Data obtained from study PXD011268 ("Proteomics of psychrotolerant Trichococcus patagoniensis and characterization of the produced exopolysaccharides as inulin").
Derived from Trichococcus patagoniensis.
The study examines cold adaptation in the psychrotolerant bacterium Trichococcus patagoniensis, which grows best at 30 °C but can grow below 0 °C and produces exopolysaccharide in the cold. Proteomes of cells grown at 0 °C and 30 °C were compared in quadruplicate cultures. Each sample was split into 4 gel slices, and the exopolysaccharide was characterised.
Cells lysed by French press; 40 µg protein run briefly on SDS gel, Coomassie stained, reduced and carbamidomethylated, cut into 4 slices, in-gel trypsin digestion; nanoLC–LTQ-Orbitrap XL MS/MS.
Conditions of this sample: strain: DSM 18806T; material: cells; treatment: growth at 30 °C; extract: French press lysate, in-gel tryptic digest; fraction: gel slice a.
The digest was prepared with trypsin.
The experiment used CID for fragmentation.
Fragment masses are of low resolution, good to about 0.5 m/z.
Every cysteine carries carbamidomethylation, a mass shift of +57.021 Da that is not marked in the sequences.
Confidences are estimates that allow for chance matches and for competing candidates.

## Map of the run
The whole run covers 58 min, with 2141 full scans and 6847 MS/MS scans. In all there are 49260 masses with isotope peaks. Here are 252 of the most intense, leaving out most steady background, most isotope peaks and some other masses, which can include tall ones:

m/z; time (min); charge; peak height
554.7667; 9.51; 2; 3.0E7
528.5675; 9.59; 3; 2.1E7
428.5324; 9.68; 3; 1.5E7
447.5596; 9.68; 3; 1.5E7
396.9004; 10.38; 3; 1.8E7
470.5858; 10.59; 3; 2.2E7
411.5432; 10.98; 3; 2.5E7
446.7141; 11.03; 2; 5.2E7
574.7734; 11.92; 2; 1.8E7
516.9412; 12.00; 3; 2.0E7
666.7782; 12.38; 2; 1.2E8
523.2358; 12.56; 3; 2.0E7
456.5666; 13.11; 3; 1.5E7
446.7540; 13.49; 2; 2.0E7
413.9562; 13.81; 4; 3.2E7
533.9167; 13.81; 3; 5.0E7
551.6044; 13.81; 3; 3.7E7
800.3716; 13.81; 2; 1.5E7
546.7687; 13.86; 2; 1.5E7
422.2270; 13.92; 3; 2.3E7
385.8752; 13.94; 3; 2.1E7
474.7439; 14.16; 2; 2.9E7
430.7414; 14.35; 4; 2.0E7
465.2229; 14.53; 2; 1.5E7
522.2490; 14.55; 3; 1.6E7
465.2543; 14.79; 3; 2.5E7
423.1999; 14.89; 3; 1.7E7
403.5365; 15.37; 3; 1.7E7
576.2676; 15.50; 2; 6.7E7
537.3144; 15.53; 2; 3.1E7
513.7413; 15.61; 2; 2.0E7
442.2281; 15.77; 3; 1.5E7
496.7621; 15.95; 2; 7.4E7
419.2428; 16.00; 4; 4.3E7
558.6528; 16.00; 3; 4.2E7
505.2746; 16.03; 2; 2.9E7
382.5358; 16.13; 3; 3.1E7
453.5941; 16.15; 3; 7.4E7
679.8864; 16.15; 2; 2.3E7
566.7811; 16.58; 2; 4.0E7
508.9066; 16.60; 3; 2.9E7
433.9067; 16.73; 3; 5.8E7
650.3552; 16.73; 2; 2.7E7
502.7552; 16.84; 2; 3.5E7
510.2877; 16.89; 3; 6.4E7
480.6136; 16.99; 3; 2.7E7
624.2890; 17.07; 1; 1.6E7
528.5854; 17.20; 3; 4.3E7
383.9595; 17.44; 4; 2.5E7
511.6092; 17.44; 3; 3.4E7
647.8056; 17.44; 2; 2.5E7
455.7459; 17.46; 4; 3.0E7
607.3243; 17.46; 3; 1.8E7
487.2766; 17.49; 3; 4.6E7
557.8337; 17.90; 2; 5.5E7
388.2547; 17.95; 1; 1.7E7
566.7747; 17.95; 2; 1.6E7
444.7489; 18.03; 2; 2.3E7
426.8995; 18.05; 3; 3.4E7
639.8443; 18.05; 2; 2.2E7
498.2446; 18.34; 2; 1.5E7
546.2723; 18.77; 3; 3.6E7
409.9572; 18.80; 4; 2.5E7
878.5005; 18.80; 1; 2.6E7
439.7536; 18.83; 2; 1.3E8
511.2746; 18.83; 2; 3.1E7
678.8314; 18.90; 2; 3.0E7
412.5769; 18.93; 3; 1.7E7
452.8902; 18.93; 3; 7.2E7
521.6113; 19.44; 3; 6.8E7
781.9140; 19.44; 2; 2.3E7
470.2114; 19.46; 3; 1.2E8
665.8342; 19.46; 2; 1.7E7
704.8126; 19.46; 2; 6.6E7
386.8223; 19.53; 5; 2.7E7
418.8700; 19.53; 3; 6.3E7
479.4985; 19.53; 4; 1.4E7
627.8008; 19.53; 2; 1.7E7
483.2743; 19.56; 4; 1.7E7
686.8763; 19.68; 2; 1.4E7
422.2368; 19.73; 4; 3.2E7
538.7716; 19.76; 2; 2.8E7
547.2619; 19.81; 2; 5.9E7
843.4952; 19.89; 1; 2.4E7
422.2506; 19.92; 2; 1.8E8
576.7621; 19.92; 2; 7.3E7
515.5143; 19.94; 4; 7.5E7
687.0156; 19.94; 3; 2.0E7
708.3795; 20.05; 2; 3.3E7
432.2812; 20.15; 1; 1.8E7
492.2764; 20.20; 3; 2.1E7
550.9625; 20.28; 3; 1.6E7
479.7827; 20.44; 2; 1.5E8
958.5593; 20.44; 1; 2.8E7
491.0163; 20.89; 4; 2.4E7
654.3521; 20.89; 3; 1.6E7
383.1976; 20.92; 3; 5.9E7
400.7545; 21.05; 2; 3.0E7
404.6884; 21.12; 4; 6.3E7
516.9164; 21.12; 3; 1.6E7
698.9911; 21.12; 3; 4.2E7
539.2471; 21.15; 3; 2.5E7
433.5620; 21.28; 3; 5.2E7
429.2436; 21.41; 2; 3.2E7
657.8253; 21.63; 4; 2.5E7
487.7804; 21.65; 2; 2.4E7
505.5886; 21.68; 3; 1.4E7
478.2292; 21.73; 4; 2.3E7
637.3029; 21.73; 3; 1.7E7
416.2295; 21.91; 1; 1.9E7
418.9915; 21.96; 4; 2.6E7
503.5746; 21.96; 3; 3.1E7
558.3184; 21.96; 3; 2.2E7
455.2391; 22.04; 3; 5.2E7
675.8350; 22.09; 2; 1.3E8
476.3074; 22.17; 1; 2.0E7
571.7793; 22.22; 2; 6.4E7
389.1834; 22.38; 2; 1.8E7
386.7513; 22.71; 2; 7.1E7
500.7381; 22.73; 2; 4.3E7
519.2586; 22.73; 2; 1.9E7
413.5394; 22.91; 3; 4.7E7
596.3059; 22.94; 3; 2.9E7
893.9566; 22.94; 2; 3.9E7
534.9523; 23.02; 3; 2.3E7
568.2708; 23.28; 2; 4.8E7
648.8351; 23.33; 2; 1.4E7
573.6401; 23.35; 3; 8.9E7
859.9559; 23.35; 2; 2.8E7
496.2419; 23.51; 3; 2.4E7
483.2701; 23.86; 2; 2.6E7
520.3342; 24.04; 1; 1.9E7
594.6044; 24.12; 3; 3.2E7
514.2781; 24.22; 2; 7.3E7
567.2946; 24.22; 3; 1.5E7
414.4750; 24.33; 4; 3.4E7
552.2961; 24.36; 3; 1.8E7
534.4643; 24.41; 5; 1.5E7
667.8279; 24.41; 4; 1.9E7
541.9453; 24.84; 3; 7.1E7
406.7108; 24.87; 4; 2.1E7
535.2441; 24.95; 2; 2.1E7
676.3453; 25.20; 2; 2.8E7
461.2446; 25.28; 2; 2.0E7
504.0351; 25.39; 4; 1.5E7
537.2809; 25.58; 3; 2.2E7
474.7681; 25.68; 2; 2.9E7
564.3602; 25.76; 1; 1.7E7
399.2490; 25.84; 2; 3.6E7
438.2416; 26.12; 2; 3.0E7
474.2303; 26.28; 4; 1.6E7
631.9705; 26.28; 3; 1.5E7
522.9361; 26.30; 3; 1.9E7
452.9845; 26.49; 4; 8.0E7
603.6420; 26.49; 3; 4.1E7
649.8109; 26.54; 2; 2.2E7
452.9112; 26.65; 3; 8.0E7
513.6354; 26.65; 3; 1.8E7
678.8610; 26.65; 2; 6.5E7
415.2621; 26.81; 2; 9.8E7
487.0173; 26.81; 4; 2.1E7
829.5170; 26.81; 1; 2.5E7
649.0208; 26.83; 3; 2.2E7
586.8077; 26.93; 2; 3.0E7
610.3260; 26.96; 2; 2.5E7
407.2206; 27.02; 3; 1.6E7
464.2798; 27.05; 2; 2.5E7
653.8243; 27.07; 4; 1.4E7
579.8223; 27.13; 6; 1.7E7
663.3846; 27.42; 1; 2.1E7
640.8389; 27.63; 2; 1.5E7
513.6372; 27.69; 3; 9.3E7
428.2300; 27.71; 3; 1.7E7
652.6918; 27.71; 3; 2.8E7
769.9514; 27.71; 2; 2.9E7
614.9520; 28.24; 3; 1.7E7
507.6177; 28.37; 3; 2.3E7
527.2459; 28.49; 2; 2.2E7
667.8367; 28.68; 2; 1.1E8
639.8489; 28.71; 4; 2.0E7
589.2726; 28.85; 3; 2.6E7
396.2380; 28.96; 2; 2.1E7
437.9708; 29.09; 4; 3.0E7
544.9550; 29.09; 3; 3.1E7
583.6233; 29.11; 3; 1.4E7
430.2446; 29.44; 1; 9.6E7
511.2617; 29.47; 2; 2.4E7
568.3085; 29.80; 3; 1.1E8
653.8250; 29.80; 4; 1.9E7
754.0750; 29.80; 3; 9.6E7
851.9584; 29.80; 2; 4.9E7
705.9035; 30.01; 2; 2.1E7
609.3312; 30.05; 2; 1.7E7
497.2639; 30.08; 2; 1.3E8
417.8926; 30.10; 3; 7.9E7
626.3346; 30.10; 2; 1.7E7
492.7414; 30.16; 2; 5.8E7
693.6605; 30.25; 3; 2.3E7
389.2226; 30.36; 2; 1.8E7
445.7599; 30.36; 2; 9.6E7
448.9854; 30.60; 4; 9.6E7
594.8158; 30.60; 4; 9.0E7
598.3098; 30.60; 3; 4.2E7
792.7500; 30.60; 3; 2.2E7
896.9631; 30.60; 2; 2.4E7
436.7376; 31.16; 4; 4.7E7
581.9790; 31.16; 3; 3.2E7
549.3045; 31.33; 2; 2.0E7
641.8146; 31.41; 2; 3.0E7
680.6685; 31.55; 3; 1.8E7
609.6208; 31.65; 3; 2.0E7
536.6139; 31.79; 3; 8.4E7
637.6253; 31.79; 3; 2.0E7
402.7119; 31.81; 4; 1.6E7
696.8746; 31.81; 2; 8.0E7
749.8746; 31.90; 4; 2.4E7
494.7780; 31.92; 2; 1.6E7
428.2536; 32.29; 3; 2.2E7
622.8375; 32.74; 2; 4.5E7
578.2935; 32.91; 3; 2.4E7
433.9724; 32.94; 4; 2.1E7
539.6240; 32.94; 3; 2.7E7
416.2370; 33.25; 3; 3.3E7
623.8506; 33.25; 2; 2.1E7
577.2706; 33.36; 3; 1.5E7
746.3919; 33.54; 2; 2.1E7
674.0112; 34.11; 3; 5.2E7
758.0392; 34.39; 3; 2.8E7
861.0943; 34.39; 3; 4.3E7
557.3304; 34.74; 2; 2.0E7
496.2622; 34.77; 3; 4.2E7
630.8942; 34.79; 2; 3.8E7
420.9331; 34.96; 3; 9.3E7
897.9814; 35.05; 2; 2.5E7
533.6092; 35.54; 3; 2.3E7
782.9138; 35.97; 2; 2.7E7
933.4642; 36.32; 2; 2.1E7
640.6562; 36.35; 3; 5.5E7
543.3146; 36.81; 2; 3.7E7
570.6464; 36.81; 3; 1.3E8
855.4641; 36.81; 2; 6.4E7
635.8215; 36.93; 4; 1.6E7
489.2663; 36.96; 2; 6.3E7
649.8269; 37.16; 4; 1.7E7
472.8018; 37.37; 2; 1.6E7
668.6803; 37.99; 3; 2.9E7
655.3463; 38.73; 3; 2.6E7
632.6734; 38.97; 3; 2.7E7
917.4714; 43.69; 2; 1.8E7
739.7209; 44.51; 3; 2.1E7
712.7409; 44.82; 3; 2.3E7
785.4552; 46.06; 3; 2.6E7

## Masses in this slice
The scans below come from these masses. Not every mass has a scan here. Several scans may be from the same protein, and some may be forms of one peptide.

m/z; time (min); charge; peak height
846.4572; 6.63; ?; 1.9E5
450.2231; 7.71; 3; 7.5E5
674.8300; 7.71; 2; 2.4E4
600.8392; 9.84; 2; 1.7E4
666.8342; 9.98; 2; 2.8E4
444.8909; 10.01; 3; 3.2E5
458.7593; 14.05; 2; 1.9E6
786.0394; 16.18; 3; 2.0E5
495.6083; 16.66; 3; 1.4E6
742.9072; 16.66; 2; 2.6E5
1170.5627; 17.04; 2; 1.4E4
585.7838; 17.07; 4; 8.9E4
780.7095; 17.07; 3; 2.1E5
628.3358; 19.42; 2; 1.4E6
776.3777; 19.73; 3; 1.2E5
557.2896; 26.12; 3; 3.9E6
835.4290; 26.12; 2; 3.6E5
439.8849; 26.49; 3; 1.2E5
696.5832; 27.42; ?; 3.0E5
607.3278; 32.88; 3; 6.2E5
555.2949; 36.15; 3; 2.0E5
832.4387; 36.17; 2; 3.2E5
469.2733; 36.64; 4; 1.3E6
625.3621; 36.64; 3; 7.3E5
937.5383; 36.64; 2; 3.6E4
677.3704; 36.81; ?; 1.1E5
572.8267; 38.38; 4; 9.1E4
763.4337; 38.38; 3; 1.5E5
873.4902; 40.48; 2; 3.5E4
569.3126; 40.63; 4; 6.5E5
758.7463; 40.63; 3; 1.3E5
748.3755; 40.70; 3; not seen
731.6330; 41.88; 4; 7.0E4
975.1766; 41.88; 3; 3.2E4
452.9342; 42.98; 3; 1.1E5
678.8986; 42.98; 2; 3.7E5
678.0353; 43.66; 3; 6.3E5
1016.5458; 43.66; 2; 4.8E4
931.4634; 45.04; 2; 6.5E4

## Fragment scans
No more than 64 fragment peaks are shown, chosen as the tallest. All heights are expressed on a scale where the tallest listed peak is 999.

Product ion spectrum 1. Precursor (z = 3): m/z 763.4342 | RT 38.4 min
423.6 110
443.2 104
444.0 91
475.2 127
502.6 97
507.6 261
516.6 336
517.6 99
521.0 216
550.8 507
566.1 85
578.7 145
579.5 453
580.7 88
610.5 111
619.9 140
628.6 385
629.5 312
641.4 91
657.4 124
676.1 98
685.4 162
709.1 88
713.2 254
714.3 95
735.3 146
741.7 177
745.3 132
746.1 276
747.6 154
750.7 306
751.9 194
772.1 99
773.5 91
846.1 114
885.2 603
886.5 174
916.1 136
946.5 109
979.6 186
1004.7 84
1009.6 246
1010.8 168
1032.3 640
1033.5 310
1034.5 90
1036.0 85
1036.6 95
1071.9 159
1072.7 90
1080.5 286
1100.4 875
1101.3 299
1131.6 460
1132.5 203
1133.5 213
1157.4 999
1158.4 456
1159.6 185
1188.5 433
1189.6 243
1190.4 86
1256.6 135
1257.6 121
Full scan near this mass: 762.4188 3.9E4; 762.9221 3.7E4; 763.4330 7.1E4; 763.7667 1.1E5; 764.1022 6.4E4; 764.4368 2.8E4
Candidates:
1. NRPIGSFLFVGPTGVGKTELAK (very high, 99%)
Protein: ATP-dependent Clp protease ATP-binding subunit ClpE (C8U37_10190, A0A2T5IR01)
Ion assignments:
443.2	b8++ or y4-NH3
516.6	b9++
521.0	b5-NH3
550.8	y11++
566.1	b10++
579.5	y12++
628.6	y13++
746.1	y7
772.1	b7 or b15++
885.2	b8
979.6	b19++
1009.6	y20++
1032.3	b9
1033.5	b9 M+1
1036.0	b20++
1100.4	y11
1101.3	y11 M+1
1131.6	b10
1132.5	b10 M+1
1157.4	y12
1158.4	y12 M+1
1188.5	b11
1189.6	b11 M+1
1256.6	y13
1257.6	y13 M+1

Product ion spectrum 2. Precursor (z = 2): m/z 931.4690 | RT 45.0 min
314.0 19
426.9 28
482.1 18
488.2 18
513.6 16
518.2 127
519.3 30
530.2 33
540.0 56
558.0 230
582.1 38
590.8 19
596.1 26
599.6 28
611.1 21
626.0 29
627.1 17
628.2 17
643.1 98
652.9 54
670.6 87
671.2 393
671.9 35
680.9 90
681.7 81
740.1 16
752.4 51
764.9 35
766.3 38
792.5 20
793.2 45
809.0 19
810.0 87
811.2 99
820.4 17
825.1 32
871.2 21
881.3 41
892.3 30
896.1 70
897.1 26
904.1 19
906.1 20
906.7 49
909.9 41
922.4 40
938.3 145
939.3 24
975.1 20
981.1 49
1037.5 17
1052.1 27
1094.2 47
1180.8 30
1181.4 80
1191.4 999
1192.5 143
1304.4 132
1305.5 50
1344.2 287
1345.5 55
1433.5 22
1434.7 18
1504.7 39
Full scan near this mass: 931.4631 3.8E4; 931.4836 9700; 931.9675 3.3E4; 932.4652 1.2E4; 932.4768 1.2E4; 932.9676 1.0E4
Candidates:
1. KLAEDIVM[Oxidation]HFEEKEK (low, 45%)
2. [Acetyl]-EEKELQM[Oxidation]LIDLTDAR (very low, 15%)
Different peptides fit this precursor.
Ion assignments under the best match:
518.2	b9-H2O++
670.6	b6
752.4	b7-NH3
811.2	y13++
922.4	prec-H2O++

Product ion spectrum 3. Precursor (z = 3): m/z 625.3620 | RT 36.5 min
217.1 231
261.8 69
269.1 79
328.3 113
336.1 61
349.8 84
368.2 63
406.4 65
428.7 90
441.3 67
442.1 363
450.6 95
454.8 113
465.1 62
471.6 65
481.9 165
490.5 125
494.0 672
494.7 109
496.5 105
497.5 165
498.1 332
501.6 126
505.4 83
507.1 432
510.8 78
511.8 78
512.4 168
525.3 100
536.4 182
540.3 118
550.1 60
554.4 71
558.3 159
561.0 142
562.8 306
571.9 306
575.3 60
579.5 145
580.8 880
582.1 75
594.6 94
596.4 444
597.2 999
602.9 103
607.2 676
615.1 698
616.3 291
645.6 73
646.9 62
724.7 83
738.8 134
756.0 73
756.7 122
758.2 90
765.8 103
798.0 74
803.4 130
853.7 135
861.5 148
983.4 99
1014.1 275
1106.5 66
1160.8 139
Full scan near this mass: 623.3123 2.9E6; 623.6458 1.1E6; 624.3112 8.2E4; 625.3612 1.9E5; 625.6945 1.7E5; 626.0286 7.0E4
Candidates:
1. KNRPIGSFLFVGPTGVGK (very high, 99%)
Protein: ATP-dependent Clp protease ATP-binding subunit ClpE (C8U37_10190, A0A2T5IR01)
Ion assignments:
496.5	b4
507.1	b9++
540.3	y6-H2O
558.3	y6
571.9	b10-H2O++
580.8	b10++
615.1	y7
616.3	y7 M+1
738.8	y15++
758.2	b14++
861.5	y9
1160.8	b10

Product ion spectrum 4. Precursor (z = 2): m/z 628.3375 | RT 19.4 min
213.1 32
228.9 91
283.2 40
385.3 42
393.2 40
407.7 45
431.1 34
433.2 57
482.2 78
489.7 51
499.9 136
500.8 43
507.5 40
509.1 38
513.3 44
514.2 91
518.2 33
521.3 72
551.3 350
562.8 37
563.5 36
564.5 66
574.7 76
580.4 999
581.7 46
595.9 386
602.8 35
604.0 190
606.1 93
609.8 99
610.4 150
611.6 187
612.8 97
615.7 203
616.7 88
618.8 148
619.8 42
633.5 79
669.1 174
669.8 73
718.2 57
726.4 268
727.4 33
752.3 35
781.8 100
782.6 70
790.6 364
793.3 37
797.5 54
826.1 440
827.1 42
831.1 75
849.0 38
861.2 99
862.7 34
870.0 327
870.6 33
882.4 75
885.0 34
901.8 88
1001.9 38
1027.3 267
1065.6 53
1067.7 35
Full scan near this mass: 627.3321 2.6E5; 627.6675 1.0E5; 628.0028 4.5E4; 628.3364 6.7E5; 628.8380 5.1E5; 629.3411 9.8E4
Candidates:
1. NNPVLTGEAGVGK (high, 90%)
Protein: ATP-dependent Clp protease ATP-binding subunit ClpE (C8U37_10190, A0A2T5IR01)
Ion assignments:
228.9	b2
431.1	y5
514.2	y11++
521.3	b5-NH3

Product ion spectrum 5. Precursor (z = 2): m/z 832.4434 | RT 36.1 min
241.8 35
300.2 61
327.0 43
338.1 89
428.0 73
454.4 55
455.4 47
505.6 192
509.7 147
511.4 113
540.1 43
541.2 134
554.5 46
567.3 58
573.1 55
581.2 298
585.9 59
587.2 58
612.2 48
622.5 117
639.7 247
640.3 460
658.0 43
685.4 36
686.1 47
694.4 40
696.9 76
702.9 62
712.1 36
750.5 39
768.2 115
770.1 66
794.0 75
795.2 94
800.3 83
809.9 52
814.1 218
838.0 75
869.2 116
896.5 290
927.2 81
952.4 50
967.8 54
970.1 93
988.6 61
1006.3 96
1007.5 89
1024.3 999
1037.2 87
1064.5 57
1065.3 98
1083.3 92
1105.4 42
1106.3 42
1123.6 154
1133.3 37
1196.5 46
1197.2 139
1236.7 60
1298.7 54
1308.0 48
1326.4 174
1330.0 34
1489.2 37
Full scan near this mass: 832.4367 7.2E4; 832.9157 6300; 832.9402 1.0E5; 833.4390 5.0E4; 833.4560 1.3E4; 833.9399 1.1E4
Candidates:
1. GELQLVGATTLNEYR (very high, 99%)
Protein: ATP-dependent Clp protease ATP-binding subunit ClpE (C8U37_10190, A0A2T5IR01)
Ion assignments:
300.2	b3
338.1	y2
428.0	b4
541.2	b5
581.2	y4
612.2	a6
640.3	b6
768.2	b8
795.2	y6
869.2	b9
896.5	y7
952.4	b10-H2O
970.1	b10
1006.3	y9-H2O
1024.3	y9
1065.3	b11-H2O
1083.3	b11
1105.4	y10-H2O
1123.6	y10
1236.7	y11
1326.4	b13

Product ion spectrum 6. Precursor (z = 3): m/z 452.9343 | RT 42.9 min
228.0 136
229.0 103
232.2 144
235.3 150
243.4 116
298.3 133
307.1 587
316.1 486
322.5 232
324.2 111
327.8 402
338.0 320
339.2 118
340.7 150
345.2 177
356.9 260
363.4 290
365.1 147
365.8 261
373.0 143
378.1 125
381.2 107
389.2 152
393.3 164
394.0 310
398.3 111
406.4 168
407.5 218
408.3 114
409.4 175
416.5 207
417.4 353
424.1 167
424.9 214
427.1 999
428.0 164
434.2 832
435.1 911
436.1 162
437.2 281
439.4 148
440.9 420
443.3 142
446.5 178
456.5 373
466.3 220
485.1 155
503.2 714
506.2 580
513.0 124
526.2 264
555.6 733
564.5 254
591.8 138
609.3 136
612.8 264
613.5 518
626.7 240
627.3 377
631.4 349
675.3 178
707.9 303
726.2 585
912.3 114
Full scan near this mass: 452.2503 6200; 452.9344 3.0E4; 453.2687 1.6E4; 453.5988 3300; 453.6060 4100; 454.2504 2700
Candidates:
1. LDVVSLVQGTGIR (very high, 99%)
Protein: ATP-dependent Clp protease ATP-binding subunit ClpE (C8U37_10190, A0A2T5IR01)
Ion assignments:
316.1	y6++
345.2	y3
365.8	y7++
427.1	b4
428.0	b4 M+1
456.5	b9++
485.1	y5-H2O
503.2	y5
591.8	b12++
627.3	b6
631.4	y6
726.2	b7

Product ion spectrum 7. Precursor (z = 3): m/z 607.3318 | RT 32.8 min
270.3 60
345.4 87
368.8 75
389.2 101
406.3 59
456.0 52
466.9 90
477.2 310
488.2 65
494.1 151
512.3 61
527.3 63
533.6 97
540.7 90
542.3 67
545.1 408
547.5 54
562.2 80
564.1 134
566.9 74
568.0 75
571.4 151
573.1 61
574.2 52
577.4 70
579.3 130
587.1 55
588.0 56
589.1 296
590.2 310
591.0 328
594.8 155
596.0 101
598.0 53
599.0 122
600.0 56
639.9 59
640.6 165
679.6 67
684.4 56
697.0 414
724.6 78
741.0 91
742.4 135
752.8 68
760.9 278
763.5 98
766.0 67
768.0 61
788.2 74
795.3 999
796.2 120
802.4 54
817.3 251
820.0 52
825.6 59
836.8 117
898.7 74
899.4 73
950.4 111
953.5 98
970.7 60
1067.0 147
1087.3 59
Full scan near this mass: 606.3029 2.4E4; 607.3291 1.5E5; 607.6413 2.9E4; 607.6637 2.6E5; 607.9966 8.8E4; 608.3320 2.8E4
Candidates:
1. GELQLVGATTLNEYRR (very high, 98%)
Protein: ATP-dependent Clp protease ATP-binding subunit ClpE (C8U37_10190, A0A2T5IR01)
Ion assignments:
494.1	y3
542.3	b11++
545.1	y14+++
562.2	y9++
590.2	b12-H2O++
591.0	y10++
599.0	b12++
640.6	y11++
697.0	y12++
760.9	y13++
817.3	y14++

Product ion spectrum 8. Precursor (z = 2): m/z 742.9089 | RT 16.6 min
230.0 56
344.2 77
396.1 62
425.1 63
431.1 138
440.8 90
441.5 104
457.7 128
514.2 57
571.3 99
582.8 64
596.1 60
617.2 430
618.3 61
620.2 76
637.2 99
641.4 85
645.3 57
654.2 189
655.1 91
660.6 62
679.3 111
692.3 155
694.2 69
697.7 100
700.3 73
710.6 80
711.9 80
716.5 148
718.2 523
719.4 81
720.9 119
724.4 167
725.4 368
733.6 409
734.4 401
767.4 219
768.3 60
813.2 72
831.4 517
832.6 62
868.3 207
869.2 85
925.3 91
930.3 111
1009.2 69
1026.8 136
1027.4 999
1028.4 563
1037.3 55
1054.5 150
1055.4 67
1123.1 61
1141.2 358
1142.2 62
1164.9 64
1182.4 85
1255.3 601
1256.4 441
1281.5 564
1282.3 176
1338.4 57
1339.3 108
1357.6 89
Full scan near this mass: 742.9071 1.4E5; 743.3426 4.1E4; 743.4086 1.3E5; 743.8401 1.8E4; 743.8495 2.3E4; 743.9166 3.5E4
Candidates:
1. TKNNPVLTGEAGVGK (very high, 99%)
Protein: ATP-dependent Clp protease ATP-binding subunit ClpE (C8U37_10190, A0A2T5IR01)
Ion assignments:
230.0	b2
344.2	b3
431.1	y5
514.2	y11++
571.3	y12++
617.2	y7
618.3	y7 M+1
637.2	b6-NH3
641.4	b13++
654.2	b6
655.1	b6 M+1
692.3	y14++
700.3	y8-H2O
718.2	y8
733.6	prec-H2O++
767.4	b7
768.3	b7 M+1
813.2	y9-H2O
831.4	y9
832.6	y9 M+1
868.3	b8
869.2	b8 M+1
925.3	b9
930.3	y10
1027.4	y11
1028.4	y11 M+1
1037.3	b10-NH3
1054.5	b10
1055.4	b10 M+1
1141.2	y12
1142.2	y12 M+1
1182.4	b12
1255.3	y13
1256.4	y13 M+1
1281.5	b13
1282.3	b13 M+1
1338.4	b14

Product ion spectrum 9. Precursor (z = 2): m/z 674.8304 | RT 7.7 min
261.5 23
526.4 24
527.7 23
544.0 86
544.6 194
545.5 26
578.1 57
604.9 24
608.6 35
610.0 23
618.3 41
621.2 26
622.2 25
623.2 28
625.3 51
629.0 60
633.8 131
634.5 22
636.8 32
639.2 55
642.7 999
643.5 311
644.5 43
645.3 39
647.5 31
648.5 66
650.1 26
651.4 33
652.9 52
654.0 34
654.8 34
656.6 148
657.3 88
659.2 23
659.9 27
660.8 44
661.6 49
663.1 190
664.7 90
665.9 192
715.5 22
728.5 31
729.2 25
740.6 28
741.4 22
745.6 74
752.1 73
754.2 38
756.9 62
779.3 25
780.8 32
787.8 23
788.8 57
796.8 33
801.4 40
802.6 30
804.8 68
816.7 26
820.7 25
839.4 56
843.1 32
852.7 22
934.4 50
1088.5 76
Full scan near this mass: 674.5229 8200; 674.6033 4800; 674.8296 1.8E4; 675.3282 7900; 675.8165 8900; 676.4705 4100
Candidates:
1. LM[Oxidation]TGEEKPQSGR (high, 90%)
Protein: Energy-coupling factor transport system ATP-binding protein (C8U37_1058, A0A2T5IMR6)
Ion assignments:
544.0	y5
659.2	b6-H2O
665.9	prec-H2O++
801.4	y7
1088.5	y10

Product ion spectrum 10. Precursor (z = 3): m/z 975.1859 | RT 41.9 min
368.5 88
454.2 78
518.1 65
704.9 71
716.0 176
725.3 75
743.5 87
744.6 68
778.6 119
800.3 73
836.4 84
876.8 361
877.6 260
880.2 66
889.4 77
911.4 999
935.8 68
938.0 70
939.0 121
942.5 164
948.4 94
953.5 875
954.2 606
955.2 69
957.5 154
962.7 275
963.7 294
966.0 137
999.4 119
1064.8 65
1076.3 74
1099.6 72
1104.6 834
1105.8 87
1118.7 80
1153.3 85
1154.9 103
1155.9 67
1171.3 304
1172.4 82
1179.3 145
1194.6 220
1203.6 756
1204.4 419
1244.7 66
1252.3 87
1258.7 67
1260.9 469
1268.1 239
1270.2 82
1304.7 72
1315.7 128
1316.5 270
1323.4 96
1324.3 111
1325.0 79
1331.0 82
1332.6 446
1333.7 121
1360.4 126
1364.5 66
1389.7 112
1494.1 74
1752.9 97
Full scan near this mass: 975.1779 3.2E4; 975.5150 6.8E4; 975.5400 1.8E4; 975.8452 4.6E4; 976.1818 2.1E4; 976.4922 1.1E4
Candidates:
1. M[Oxidation]KQNPTPADGDPVVTEQDIQKIIEIK (very high, 99%)
Protein: ATP-dependent Clp protease ATP-binding subunit ClpE (C8U37_10190, A0A2T5IR01)
Ion assignments:
518.1	b4
716.0	b6
743.5	y6
778.6	y13++
876.8	y15++
962.7	y17++
999.4	b9
1099.6	y9
1104.6	y20++
1153.3	b11-H2O
1154.9	b21++ or y21++
1171.3	b11
1172.4	b11 M+1
1194.6	y22-H2O++
1203.6	y22++
1260.9	y23++
1268.1	b23++ or b12
1315.7	y24-H2O++
1323.4	b24-H2O++
1324.3	y24++
1332.6	b24++
1752.9	y15

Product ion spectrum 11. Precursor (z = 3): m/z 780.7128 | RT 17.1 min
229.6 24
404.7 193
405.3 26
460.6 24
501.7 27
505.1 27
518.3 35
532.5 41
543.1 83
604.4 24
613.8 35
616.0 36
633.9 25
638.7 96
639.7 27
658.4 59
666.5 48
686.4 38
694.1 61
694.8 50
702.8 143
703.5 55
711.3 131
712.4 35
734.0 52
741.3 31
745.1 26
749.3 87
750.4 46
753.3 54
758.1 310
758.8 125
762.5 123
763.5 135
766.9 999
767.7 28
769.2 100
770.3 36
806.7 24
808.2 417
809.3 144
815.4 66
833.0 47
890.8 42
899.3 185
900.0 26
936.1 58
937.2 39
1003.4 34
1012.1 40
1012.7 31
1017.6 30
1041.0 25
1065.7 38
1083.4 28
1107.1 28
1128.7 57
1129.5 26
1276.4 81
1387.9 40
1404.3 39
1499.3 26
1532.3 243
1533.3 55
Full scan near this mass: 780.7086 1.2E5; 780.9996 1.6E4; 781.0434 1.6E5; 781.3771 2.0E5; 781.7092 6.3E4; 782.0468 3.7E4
Candidates:
1. KMQQNQEQNFQQPPAPEAAR (very high, 99%)
Protein: ATP-dependent Clp protease ATP-binding subunit ClpE (C8U37_10190, A0A2T5IR01)
Ion assignments:
404.7	y8++
543.1	y5
638.7	b10++
702.8	b11++
711.3	y7
712.4	y7 M+1
741.3	b6-NH3
758.1	b6
766.9	b12++
808.2	y8
809.3	y8 M+1
815.4	b13++
899.3	b15++
1041.0	y18++
1083.4	b19++
1276.4	b10
1404.3	b11
1532.3	b12
1533.3	b12 M+1

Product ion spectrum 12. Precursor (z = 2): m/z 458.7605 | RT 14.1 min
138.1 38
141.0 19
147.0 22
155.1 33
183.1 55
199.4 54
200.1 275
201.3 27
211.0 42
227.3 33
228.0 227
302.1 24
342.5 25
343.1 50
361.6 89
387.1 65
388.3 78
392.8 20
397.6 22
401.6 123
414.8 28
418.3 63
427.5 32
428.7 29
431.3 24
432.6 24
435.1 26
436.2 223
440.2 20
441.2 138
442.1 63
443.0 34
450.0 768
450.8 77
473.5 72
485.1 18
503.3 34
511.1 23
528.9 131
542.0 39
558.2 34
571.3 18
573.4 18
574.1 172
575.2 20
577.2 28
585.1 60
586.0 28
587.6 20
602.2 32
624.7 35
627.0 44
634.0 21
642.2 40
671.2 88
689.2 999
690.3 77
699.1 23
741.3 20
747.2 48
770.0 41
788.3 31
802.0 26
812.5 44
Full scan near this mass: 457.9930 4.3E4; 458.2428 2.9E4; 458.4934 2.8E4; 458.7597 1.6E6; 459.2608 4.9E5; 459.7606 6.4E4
Candidates:
1. NLDADLKK (very high, 99%)
Protein: ATP-dependent Clp protease ATP-binding subunit ClpE (C8U37_10190, A0A2T5IR01)
Ion assignments:
147.0	y1
200.1	a2
211.0	b2-NH3
228.0	b2
343.1	b3
388.3	y3
401.6	y7++
450.0	prec-H2O++
503.3	y4
511.1	b5-H2O
528.9	b5
574.1	y5
575.2	y5 M+1
642.2	b6
671.2	y6-H2O
689.2	y6
690.3	y6 M+1

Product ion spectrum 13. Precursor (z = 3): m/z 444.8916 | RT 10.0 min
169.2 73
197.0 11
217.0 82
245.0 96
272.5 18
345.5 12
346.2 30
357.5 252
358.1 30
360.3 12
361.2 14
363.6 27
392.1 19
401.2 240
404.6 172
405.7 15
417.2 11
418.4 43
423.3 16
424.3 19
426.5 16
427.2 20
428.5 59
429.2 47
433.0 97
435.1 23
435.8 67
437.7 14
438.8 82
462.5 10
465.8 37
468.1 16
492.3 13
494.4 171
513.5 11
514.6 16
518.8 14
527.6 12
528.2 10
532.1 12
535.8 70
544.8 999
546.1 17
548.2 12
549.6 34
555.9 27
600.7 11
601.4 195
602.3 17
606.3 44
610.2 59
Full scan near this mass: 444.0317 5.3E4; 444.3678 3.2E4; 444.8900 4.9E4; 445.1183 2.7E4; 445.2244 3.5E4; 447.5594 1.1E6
Candidates:
1. LMTGEEKPQSGR (very high, 99%)
Protein: Energy-coupling factor transport system ATP-binding protein (C8U37_1058, A0A2T5IMR6)
Ion assignments:
217.0	a2
245.0	b2
346.2	b3
401.2	y7++
429.2	y4-H2O
465.8	y8++
494.4	y9++
544.8	y10++
601.4	y11-H2O++
610.2	y11++

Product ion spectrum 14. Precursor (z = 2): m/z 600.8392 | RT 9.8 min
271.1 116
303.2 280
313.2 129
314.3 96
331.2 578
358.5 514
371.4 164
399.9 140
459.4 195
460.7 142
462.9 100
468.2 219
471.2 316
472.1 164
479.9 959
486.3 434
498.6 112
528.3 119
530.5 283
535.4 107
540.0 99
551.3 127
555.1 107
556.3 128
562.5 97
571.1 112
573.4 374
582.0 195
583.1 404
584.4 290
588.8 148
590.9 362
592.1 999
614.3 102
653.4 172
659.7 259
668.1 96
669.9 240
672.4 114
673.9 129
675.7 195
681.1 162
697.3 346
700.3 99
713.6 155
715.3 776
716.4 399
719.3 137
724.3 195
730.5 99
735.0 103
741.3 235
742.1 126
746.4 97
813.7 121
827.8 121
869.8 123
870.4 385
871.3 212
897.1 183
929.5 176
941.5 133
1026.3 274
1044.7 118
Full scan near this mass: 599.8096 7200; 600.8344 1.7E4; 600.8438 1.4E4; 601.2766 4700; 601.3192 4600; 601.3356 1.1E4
Candidates:
1. IEKDAALERR (very high, 99%)
Protein: ATP-dependent Clp protease ATP-binding subunit ClpE (C8U37_10190, A0A2T5IR01)
Ion assignments:
313.2	y2-H2O
331.2	y2
358.5	y6++
371.4	b3 or b7++
468.2	b4-H2O
479.9	y8++
486.3	b4
556.3	y4-NH3
573.4	y4
592.1	prec-H2O++
715.3	y6
716.4	y6 M+1
724.3	b7-NH3
741.3	b7
742.1	b7 M+1
870.4	b8
871.3	b8 M+1

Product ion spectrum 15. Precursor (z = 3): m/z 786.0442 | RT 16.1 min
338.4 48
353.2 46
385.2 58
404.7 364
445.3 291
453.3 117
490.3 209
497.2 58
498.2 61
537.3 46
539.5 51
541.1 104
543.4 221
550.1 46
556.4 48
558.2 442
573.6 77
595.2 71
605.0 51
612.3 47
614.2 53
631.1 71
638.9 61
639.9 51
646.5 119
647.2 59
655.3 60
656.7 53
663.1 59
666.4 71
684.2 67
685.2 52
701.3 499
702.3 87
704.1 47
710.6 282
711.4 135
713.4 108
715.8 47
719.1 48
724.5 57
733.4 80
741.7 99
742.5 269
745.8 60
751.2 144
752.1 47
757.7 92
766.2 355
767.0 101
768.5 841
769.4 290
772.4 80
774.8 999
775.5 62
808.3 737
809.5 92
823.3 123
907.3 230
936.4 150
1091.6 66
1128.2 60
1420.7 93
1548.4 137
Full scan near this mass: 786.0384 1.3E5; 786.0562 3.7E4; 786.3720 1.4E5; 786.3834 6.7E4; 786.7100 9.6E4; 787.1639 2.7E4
Compared with scan 11, this peptide measures about 15.99 Da heavier. Shared peaks include scan 11's y5, y8 and y8++. Shifted by that mass, divided by the ion's charge: scan 11's b11 to 1420.7, b11++ to 710.6, b12++ to 774.8, b13++ to 823.3, b15++ to 907.3.
Candidates:
1. KM[Oxidation]QQNQEQNFQQPPAPEAAR (very high, 99%)
Protein: ATP-dependent Clp protease ATP-binding subunit ClpE (C8U37_10190, A0A2T5IR01)
Ion assignments:
404.7	y8++
543.4	y5
614.2	y6
646.5	b5 or b10++
710.6	b11++
766.2	b12-H2O++ or b12-NH3++
774.8	b12++
808.3	y8
809.5	y8 M+1
823.3	b13++
907.3	b15++
936.4	y9
1091.6	b19++
1420.7	b11

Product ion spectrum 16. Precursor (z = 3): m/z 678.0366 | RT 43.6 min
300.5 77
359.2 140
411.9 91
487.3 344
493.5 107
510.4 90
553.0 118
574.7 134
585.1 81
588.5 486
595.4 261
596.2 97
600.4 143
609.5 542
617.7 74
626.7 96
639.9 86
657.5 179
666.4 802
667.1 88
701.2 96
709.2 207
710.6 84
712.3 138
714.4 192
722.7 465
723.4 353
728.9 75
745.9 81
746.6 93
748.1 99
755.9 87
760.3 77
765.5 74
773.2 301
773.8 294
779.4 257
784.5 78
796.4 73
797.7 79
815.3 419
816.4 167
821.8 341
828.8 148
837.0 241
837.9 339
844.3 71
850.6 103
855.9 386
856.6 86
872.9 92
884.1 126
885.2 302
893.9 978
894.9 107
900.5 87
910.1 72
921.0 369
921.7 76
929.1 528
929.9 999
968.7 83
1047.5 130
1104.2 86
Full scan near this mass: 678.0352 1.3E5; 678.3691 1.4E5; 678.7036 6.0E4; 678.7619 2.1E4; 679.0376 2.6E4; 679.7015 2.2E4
Candidates:
1. GGGKGGLLDEYGINLTQLAR (very high, 99%)
Protein: ATP-dependent Clp protease ATP-binding subunit ClpE (C8U37_10190, A0A2T5IR01)
Ion assignments:
359.2	y3
487.3	y4
493.5	y9++
553.0	b12++
574.7	y10++
588.5	y5
600.4	b13-H2O++
609.5	b13++
657.5	b14-H2O++
666.4	b14++
701.2	y6
722.7	b15++
773.2	b16++
815.3	y7
816.4	y7 M+1
837.9	b17++
893.9	b18++
929.9	b19++
1047.5	b11

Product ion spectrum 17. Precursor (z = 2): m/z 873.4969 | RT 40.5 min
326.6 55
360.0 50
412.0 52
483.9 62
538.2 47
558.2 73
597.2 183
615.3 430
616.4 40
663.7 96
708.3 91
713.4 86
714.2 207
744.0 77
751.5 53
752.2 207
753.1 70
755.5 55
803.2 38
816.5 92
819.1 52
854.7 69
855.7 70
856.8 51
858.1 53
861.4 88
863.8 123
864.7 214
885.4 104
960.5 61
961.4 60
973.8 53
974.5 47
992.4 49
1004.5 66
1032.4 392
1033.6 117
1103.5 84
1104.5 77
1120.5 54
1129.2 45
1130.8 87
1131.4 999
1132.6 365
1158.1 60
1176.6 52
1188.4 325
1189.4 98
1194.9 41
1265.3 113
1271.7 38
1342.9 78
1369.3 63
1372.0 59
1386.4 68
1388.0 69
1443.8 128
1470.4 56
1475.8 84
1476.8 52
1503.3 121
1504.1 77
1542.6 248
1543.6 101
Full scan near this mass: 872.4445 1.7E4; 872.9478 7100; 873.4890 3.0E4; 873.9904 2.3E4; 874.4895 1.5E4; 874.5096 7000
Relative to scan 3, this peptide measures about 128.08 Da lighter. Recurring here: that scan's y6, y7 and y9. Shifted by that mass: that scan's b10 to 1032.4 (b9 here).
Candidates:
1. NRPIGSFLFVGPTGVGK (very high, 99%)
Protein: ATP-dependent Clp protease ATP-binding subunit ClpE (C8U37_10190, A0A2T5IR01)
Ion assignments:
360.0	y4
538.2	b5
558.2	y6
597.2	a6 or y7-H2O
615.3	y7
616.4	y7 M+1
713.4	b14-H2O++
714.2	y8
816.5	y16++
861.4	y9
864.7	prec-H2O++
885.4	b8
974.5	y10
1032.4	b9
1033.6	b9 M+1
1103.5	y11-H2O or a10
1131.4	b10
1132.6	b10 M+1
1188.4	b11
1189.4	b11 M+1
1265.3	y13
1443.8	b14
1475.8	y15
1476.8	y15 M+1
1542.6	b15
1543.6	b15 M+1

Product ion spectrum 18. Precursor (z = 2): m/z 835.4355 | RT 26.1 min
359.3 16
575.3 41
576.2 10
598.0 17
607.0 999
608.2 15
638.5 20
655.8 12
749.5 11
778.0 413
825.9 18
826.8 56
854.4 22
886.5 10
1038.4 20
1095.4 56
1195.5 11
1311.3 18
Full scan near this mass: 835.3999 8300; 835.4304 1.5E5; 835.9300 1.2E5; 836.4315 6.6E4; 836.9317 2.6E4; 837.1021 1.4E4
Candidates:
1. DGGIDPVIGRDSEIAR (high, 90%)
Protein: ATP-dependent Clp protease ATP-binding subunit ClpE (C8U37_10190, A0A2T5IR01)
Ion assignments:
575.3	y5
576.2	y5 M+1
607.0	y11++
778.0	y15++
1095.4	b11

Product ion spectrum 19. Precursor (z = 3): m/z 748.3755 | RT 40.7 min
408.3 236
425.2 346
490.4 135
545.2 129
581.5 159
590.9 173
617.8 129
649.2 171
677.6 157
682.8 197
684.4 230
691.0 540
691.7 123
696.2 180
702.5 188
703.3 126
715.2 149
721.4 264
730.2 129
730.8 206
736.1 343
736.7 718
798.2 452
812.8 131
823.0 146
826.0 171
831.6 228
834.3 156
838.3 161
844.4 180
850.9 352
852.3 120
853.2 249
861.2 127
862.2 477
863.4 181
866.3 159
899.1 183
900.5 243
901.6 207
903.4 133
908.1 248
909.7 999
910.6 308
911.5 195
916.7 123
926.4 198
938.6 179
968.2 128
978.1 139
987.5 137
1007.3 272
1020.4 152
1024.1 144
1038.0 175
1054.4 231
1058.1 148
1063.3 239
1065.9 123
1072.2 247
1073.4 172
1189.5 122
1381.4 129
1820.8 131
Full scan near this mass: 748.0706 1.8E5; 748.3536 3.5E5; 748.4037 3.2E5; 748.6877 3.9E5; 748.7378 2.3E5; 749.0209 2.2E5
Candidates: no reliable match

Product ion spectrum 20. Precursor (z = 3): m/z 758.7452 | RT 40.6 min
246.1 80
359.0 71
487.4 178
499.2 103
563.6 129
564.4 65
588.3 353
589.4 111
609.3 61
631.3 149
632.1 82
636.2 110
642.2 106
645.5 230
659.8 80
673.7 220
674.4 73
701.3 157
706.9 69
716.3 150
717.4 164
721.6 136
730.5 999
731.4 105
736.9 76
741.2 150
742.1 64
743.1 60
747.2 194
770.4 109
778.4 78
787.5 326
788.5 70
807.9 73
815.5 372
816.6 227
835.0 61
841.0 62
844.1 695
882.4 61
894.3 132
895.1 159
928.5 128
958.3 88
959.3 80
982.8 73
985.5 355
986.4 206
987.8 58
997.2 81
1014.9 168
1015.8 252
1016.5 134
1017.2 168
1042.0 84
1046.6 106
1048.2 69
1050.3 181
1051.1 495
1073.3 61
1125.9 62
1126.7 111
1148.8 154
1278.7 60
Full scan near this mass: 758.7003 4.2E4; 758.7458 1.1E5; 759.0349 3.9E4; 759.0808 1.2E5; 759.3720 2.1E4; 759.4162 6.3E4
Relative to scan 16, this peptide measures about 242.13 Da heavier. The peaks in common include scan 16's y4, y5, y6 and y7. Shifted by that mass, divided by the ion's charge: that scan's b12++ to 673.7 (b15++ here), b13++ to 730.5 (b16++ here), b14++ to 787.5 (b17++ here), b15++ to 844.1 (b18++ here), b16++ to 894.3 (b19++ here).
Candidates:
1. GGKGGGKGGLLDEYGINLTQLAR (very high, 99%)
Protein: ATP-dependent Clp protease ATP-binding subunit ClpE (C8U37_10190, A0A2T5IR01)
Ion assignments:
246.1	y2
487.4	y4
499.2	b12++
588.3	y5
589.4	y5 M+1
645.5	b14++
673.7	b15++
701.3	y6
721.6	b16-H2O++
730.5	b16++
778.4	b17-H2O++
787.5	b17++
815.5	y7
816.6	y7 M+1
835.0	b18-H2O++
844.1	b18++
882.4	b11
894.3	b19++
928.5	y8
958.3	b20++
985.5	y9
986.4	y9 M+1
1014.9	b21++
1126.7	b13
1148.8	y10

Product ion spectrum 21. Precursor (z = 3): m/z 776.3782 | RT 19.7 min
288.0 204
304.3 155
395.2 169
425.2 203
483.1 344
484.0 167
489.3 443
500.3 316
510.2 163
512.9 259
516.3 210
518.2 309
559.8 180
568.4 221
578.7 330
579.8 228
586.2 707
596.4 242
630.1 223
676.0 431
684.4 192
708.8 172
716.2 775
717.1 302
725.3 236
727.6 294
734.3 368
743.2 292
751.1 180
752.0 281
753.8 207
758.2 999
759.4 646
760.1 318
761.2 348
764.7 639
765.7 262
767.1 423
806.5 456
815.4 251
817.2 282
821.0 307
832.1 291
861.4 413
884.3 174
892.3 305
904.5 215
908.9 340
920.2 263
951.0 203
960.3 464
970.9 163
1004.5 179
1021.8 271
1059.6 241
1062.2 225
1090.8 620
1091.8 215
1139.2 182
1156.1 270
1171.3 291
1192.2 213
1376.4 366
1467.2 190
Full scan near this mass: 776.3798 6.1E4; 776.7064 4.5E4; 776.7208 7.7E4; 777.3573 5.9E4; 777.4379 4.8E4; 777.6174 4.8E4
Relative to scan 10, the neutral mass is about 596.42 Da lighter. The peaks in common include that scan's b4, b6 and b11. Moved by the same mass, divided by the ion's charge: that scan's y15++ to 578.7 (y10++ here), y20++ to 806.5 (y15++ here).
Candidates:
1. M[Oxidation]KQNPTPADGDPVVTEQDIQK (very high, 99%)
Protein: ATP-dependent Clp protease ATP-binding subunit ClpE (C8U37_10190, A0A2T5IR01)
Ion assignments:
500.3	b9++
518.2	b4
578.7	y10++
586.2	b11++
684.4	b13++
716.2	b6
717.1	b6 M+1
727.6	y20+++
734.3	b14++
743.2	y6-NH3
758.2	y14++
806.5	y15++
861.4	y7
884.3	b8
960.3	y8
970.9	b18++
1059.6	y9
1090.8	b20++ or y20++
1171.3	b11

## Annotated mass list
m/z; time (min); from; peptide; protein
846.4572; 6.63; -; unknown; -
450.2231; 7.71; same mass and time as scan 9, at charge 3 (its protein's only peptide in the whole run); LM[Oxidation]TGEEKPQSGR; Energy-coupling factor transport system ATP-binding protein (A0A2T5IMR6) (rests on one peptide)
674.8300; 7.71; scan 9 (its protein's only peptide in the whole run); LM[Oxidation]TGEEKPQSGR; Energy-coupling factor transport system ATP-binding protein (A0A2T5IMR6) (rests on one peptide)
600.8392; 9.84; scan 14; IEKDAALERR; ATP-dependent Clp protease ATP-binding subunit ClpE (A0A2T5IR01)
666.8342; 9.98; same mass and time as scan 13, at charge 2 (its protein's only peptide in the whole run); LMTGEEKPQSGR; Energy-coupling factor transport system ATP-binding protein (A0A2T5IMR6) (rests on one peptide)
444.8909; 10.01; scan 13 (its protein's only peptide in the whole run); LMTGEEKPQSGR; Energy-coupling factor transport system ATP-binding protein (A0A2T5IMR6) (rests on one peptide)
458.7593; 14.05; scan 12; NLDADLKK; ATP-dependent Clp protease ATP-binding subunit ClpE (A0A2T5IR01)
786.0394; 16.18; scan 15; KM[Oxidation]QQNQEQNFQQPPAPEAAR; ATP-dependent Clp protease ATP-binding subunit ClpE (A0A2T5IR01)
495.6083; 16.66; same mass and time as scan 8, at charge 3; TKNNPVLTGEAGVGK; ATP-dependent Clp protease ATP-binding subunit ClpE (A0A2T5IR01)
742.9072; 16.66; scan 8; TKNNPVLTGEAGVGK; ATP-dependent Clp protease ATP-binding subunit ClpE (A0A2T5IR01)
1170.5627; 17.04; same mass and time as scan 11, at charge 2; KMQQNQEQNFQQPPAPEAAR; ATP-dependent Clp protease ATP-binding subunit ClpE (A0A2T5IR01)
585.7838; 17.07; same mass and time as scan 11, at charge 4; KMQQNQEQNFQQPPAPEAAR; ATP-dependent Clp protease ATP-binding subunit ClpE (A0A2T5IR01)
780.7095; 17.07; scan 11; KMQQNQEQNFQQPPAPEAAR; ATP-dependent Clp protease ATP-binding subunit ClpE (A0A2T5IR01)
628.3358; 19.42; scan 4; NNPVLTGEAGVGK; ATP-dependent Clp protease ATP-binding subunit ClpE (A0A2T5IR01)
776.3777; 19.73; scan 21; M[Oxidation]KQNPTPADGDPVVTEQDIQK; ATP-dependent Clp protease ATP-binding subunit ClpE (A0A2T5IR01)
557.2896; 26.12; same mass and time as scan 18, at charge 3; DGGIDPVIGRDSEIAR; ATP-dependent Clp protease ATP-binding subunit ClpE (A0A2T5IR01)
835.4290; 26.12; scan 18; DGGIDPVIGRDSEIAR; ATP-dependent Clp protease ATP-binding subunit ClpE (A0A2T5IR01)
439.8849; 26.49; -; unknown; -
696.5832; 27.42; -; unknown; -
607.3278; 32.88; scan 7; GELQLVGATTLNEYRR; ATP-dependent Clp protease ATP-binding subunit ClpE (A0A2T5IR01)
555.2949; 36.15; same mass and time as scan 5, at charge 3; GELQLVGATTLNEYR; ATP-dependent Clp protease ATP-binding subunit ClpE (A0A2T5IR01)
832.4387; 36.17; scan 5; GELQLVGATTLNEYR; ATP-dependent Clp protease ATP-binding subunit ClpE (A0A2T5IR01)
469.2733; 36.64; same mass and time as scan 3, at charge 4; KNRPIGSFLFVGPTGVGK; ATP-dependent Clp protease ATP-binding subunit ClpE (A0A2T5IR01)
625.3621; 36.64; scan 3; KNRPIGSFLFVGPTGVGK; ATP-dependent Clp protease ATP-binding subunit ClpE (A0A2T5IR01)
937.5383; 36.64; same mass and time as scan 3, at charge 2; KNRPIGSFLFVGPTGVGK; ATP-dependent Clp protease ATP-binding subunit ClpE (A0A2T5IR01)
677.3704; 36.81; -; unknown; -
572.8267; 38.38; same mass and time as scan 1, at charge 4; NRPIGSFLFVGPTGVGKTELAK; ATP-dependent Clp protease ATP-binding subunit ClpE (A0A2T5IR01)
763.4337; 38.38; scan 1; NRPIGSFLFVGPTGVGKTELAK; ATP-dependent Clp protease ATP-binding subunit ClpE (A0A2T5IR01)
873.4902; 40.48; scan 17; NRPIGSFLFVGPTGVGK; ATP-dependent Clp protease ATP-binding subunit ClpE (A0A2T5IR01)
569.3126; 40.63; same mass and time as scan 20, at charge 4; GGKGGGKGGLLDEYGINLTQLAR; ATP-dependent Clp protease ATP-binding subunit ClpE (A0A2T5IR01)
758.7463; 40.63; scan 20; GGKGGGKGGLLDEYGINLTQLAR; ATP-dependent Clp protease ATP-binding subunit ClpE (A0A2T5IR01)
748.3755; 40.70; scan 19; unknown; -
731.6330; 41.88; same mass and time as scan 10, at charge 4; M[Oxidation]KQNPTPADGDPVVTEQDIQKIIEIK; ATP-dependent Clp protease ATP-binding subunit ClpE (A0A2T5IR01)
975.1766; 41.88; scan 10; M[Oxidation]KQNPTPADGDPVVTEQDIQKIIEIK; ATP-dependent Clp protease ATP-binding subunit ClpE (A0A2T5IR01)
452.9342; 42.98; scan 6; LDVVSLVQGTGIR; ATP-dependent Clp protease ATP-binding subunit ClpE (A0A2T5IR01)
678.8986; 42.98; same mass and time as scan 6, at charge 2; LDVVSLVQGTGIR; ATP-dependent Clp protease ATP-binding subunit ClpE (A0A2T5IR01)
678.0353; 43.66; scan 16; GGGKGGLLDEYGINLTQLAR; ATP-dependent Clp protease ATP-binding subunit ClpE (A0A2T5IR01)
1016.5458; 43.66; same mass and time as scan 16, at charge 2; GGGKGGLLDEYGINLTQLAR; ATP-dependent Clp protease ATP-binding subunit ClpE (A0A2T5IR01)
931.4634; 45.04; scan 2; KLAEDIVM[Oxidation]HFEEKEK (only a guess); -

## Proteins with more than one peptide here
- Scans 1, 3, 4, 5, 6, 7, 8, 10, 11, 12, 14, 15, 16, 17, 18, 20 and 21: 16 peptides of ATP-dependent Clp protease ATP-binding subunit ClpE (C8U37_10190, A0A2T5IR01). These scans cover residues 68-126, 135-149, 177-189, 242-267, 384-409, 427-434 and 460-482 of its 732 residues.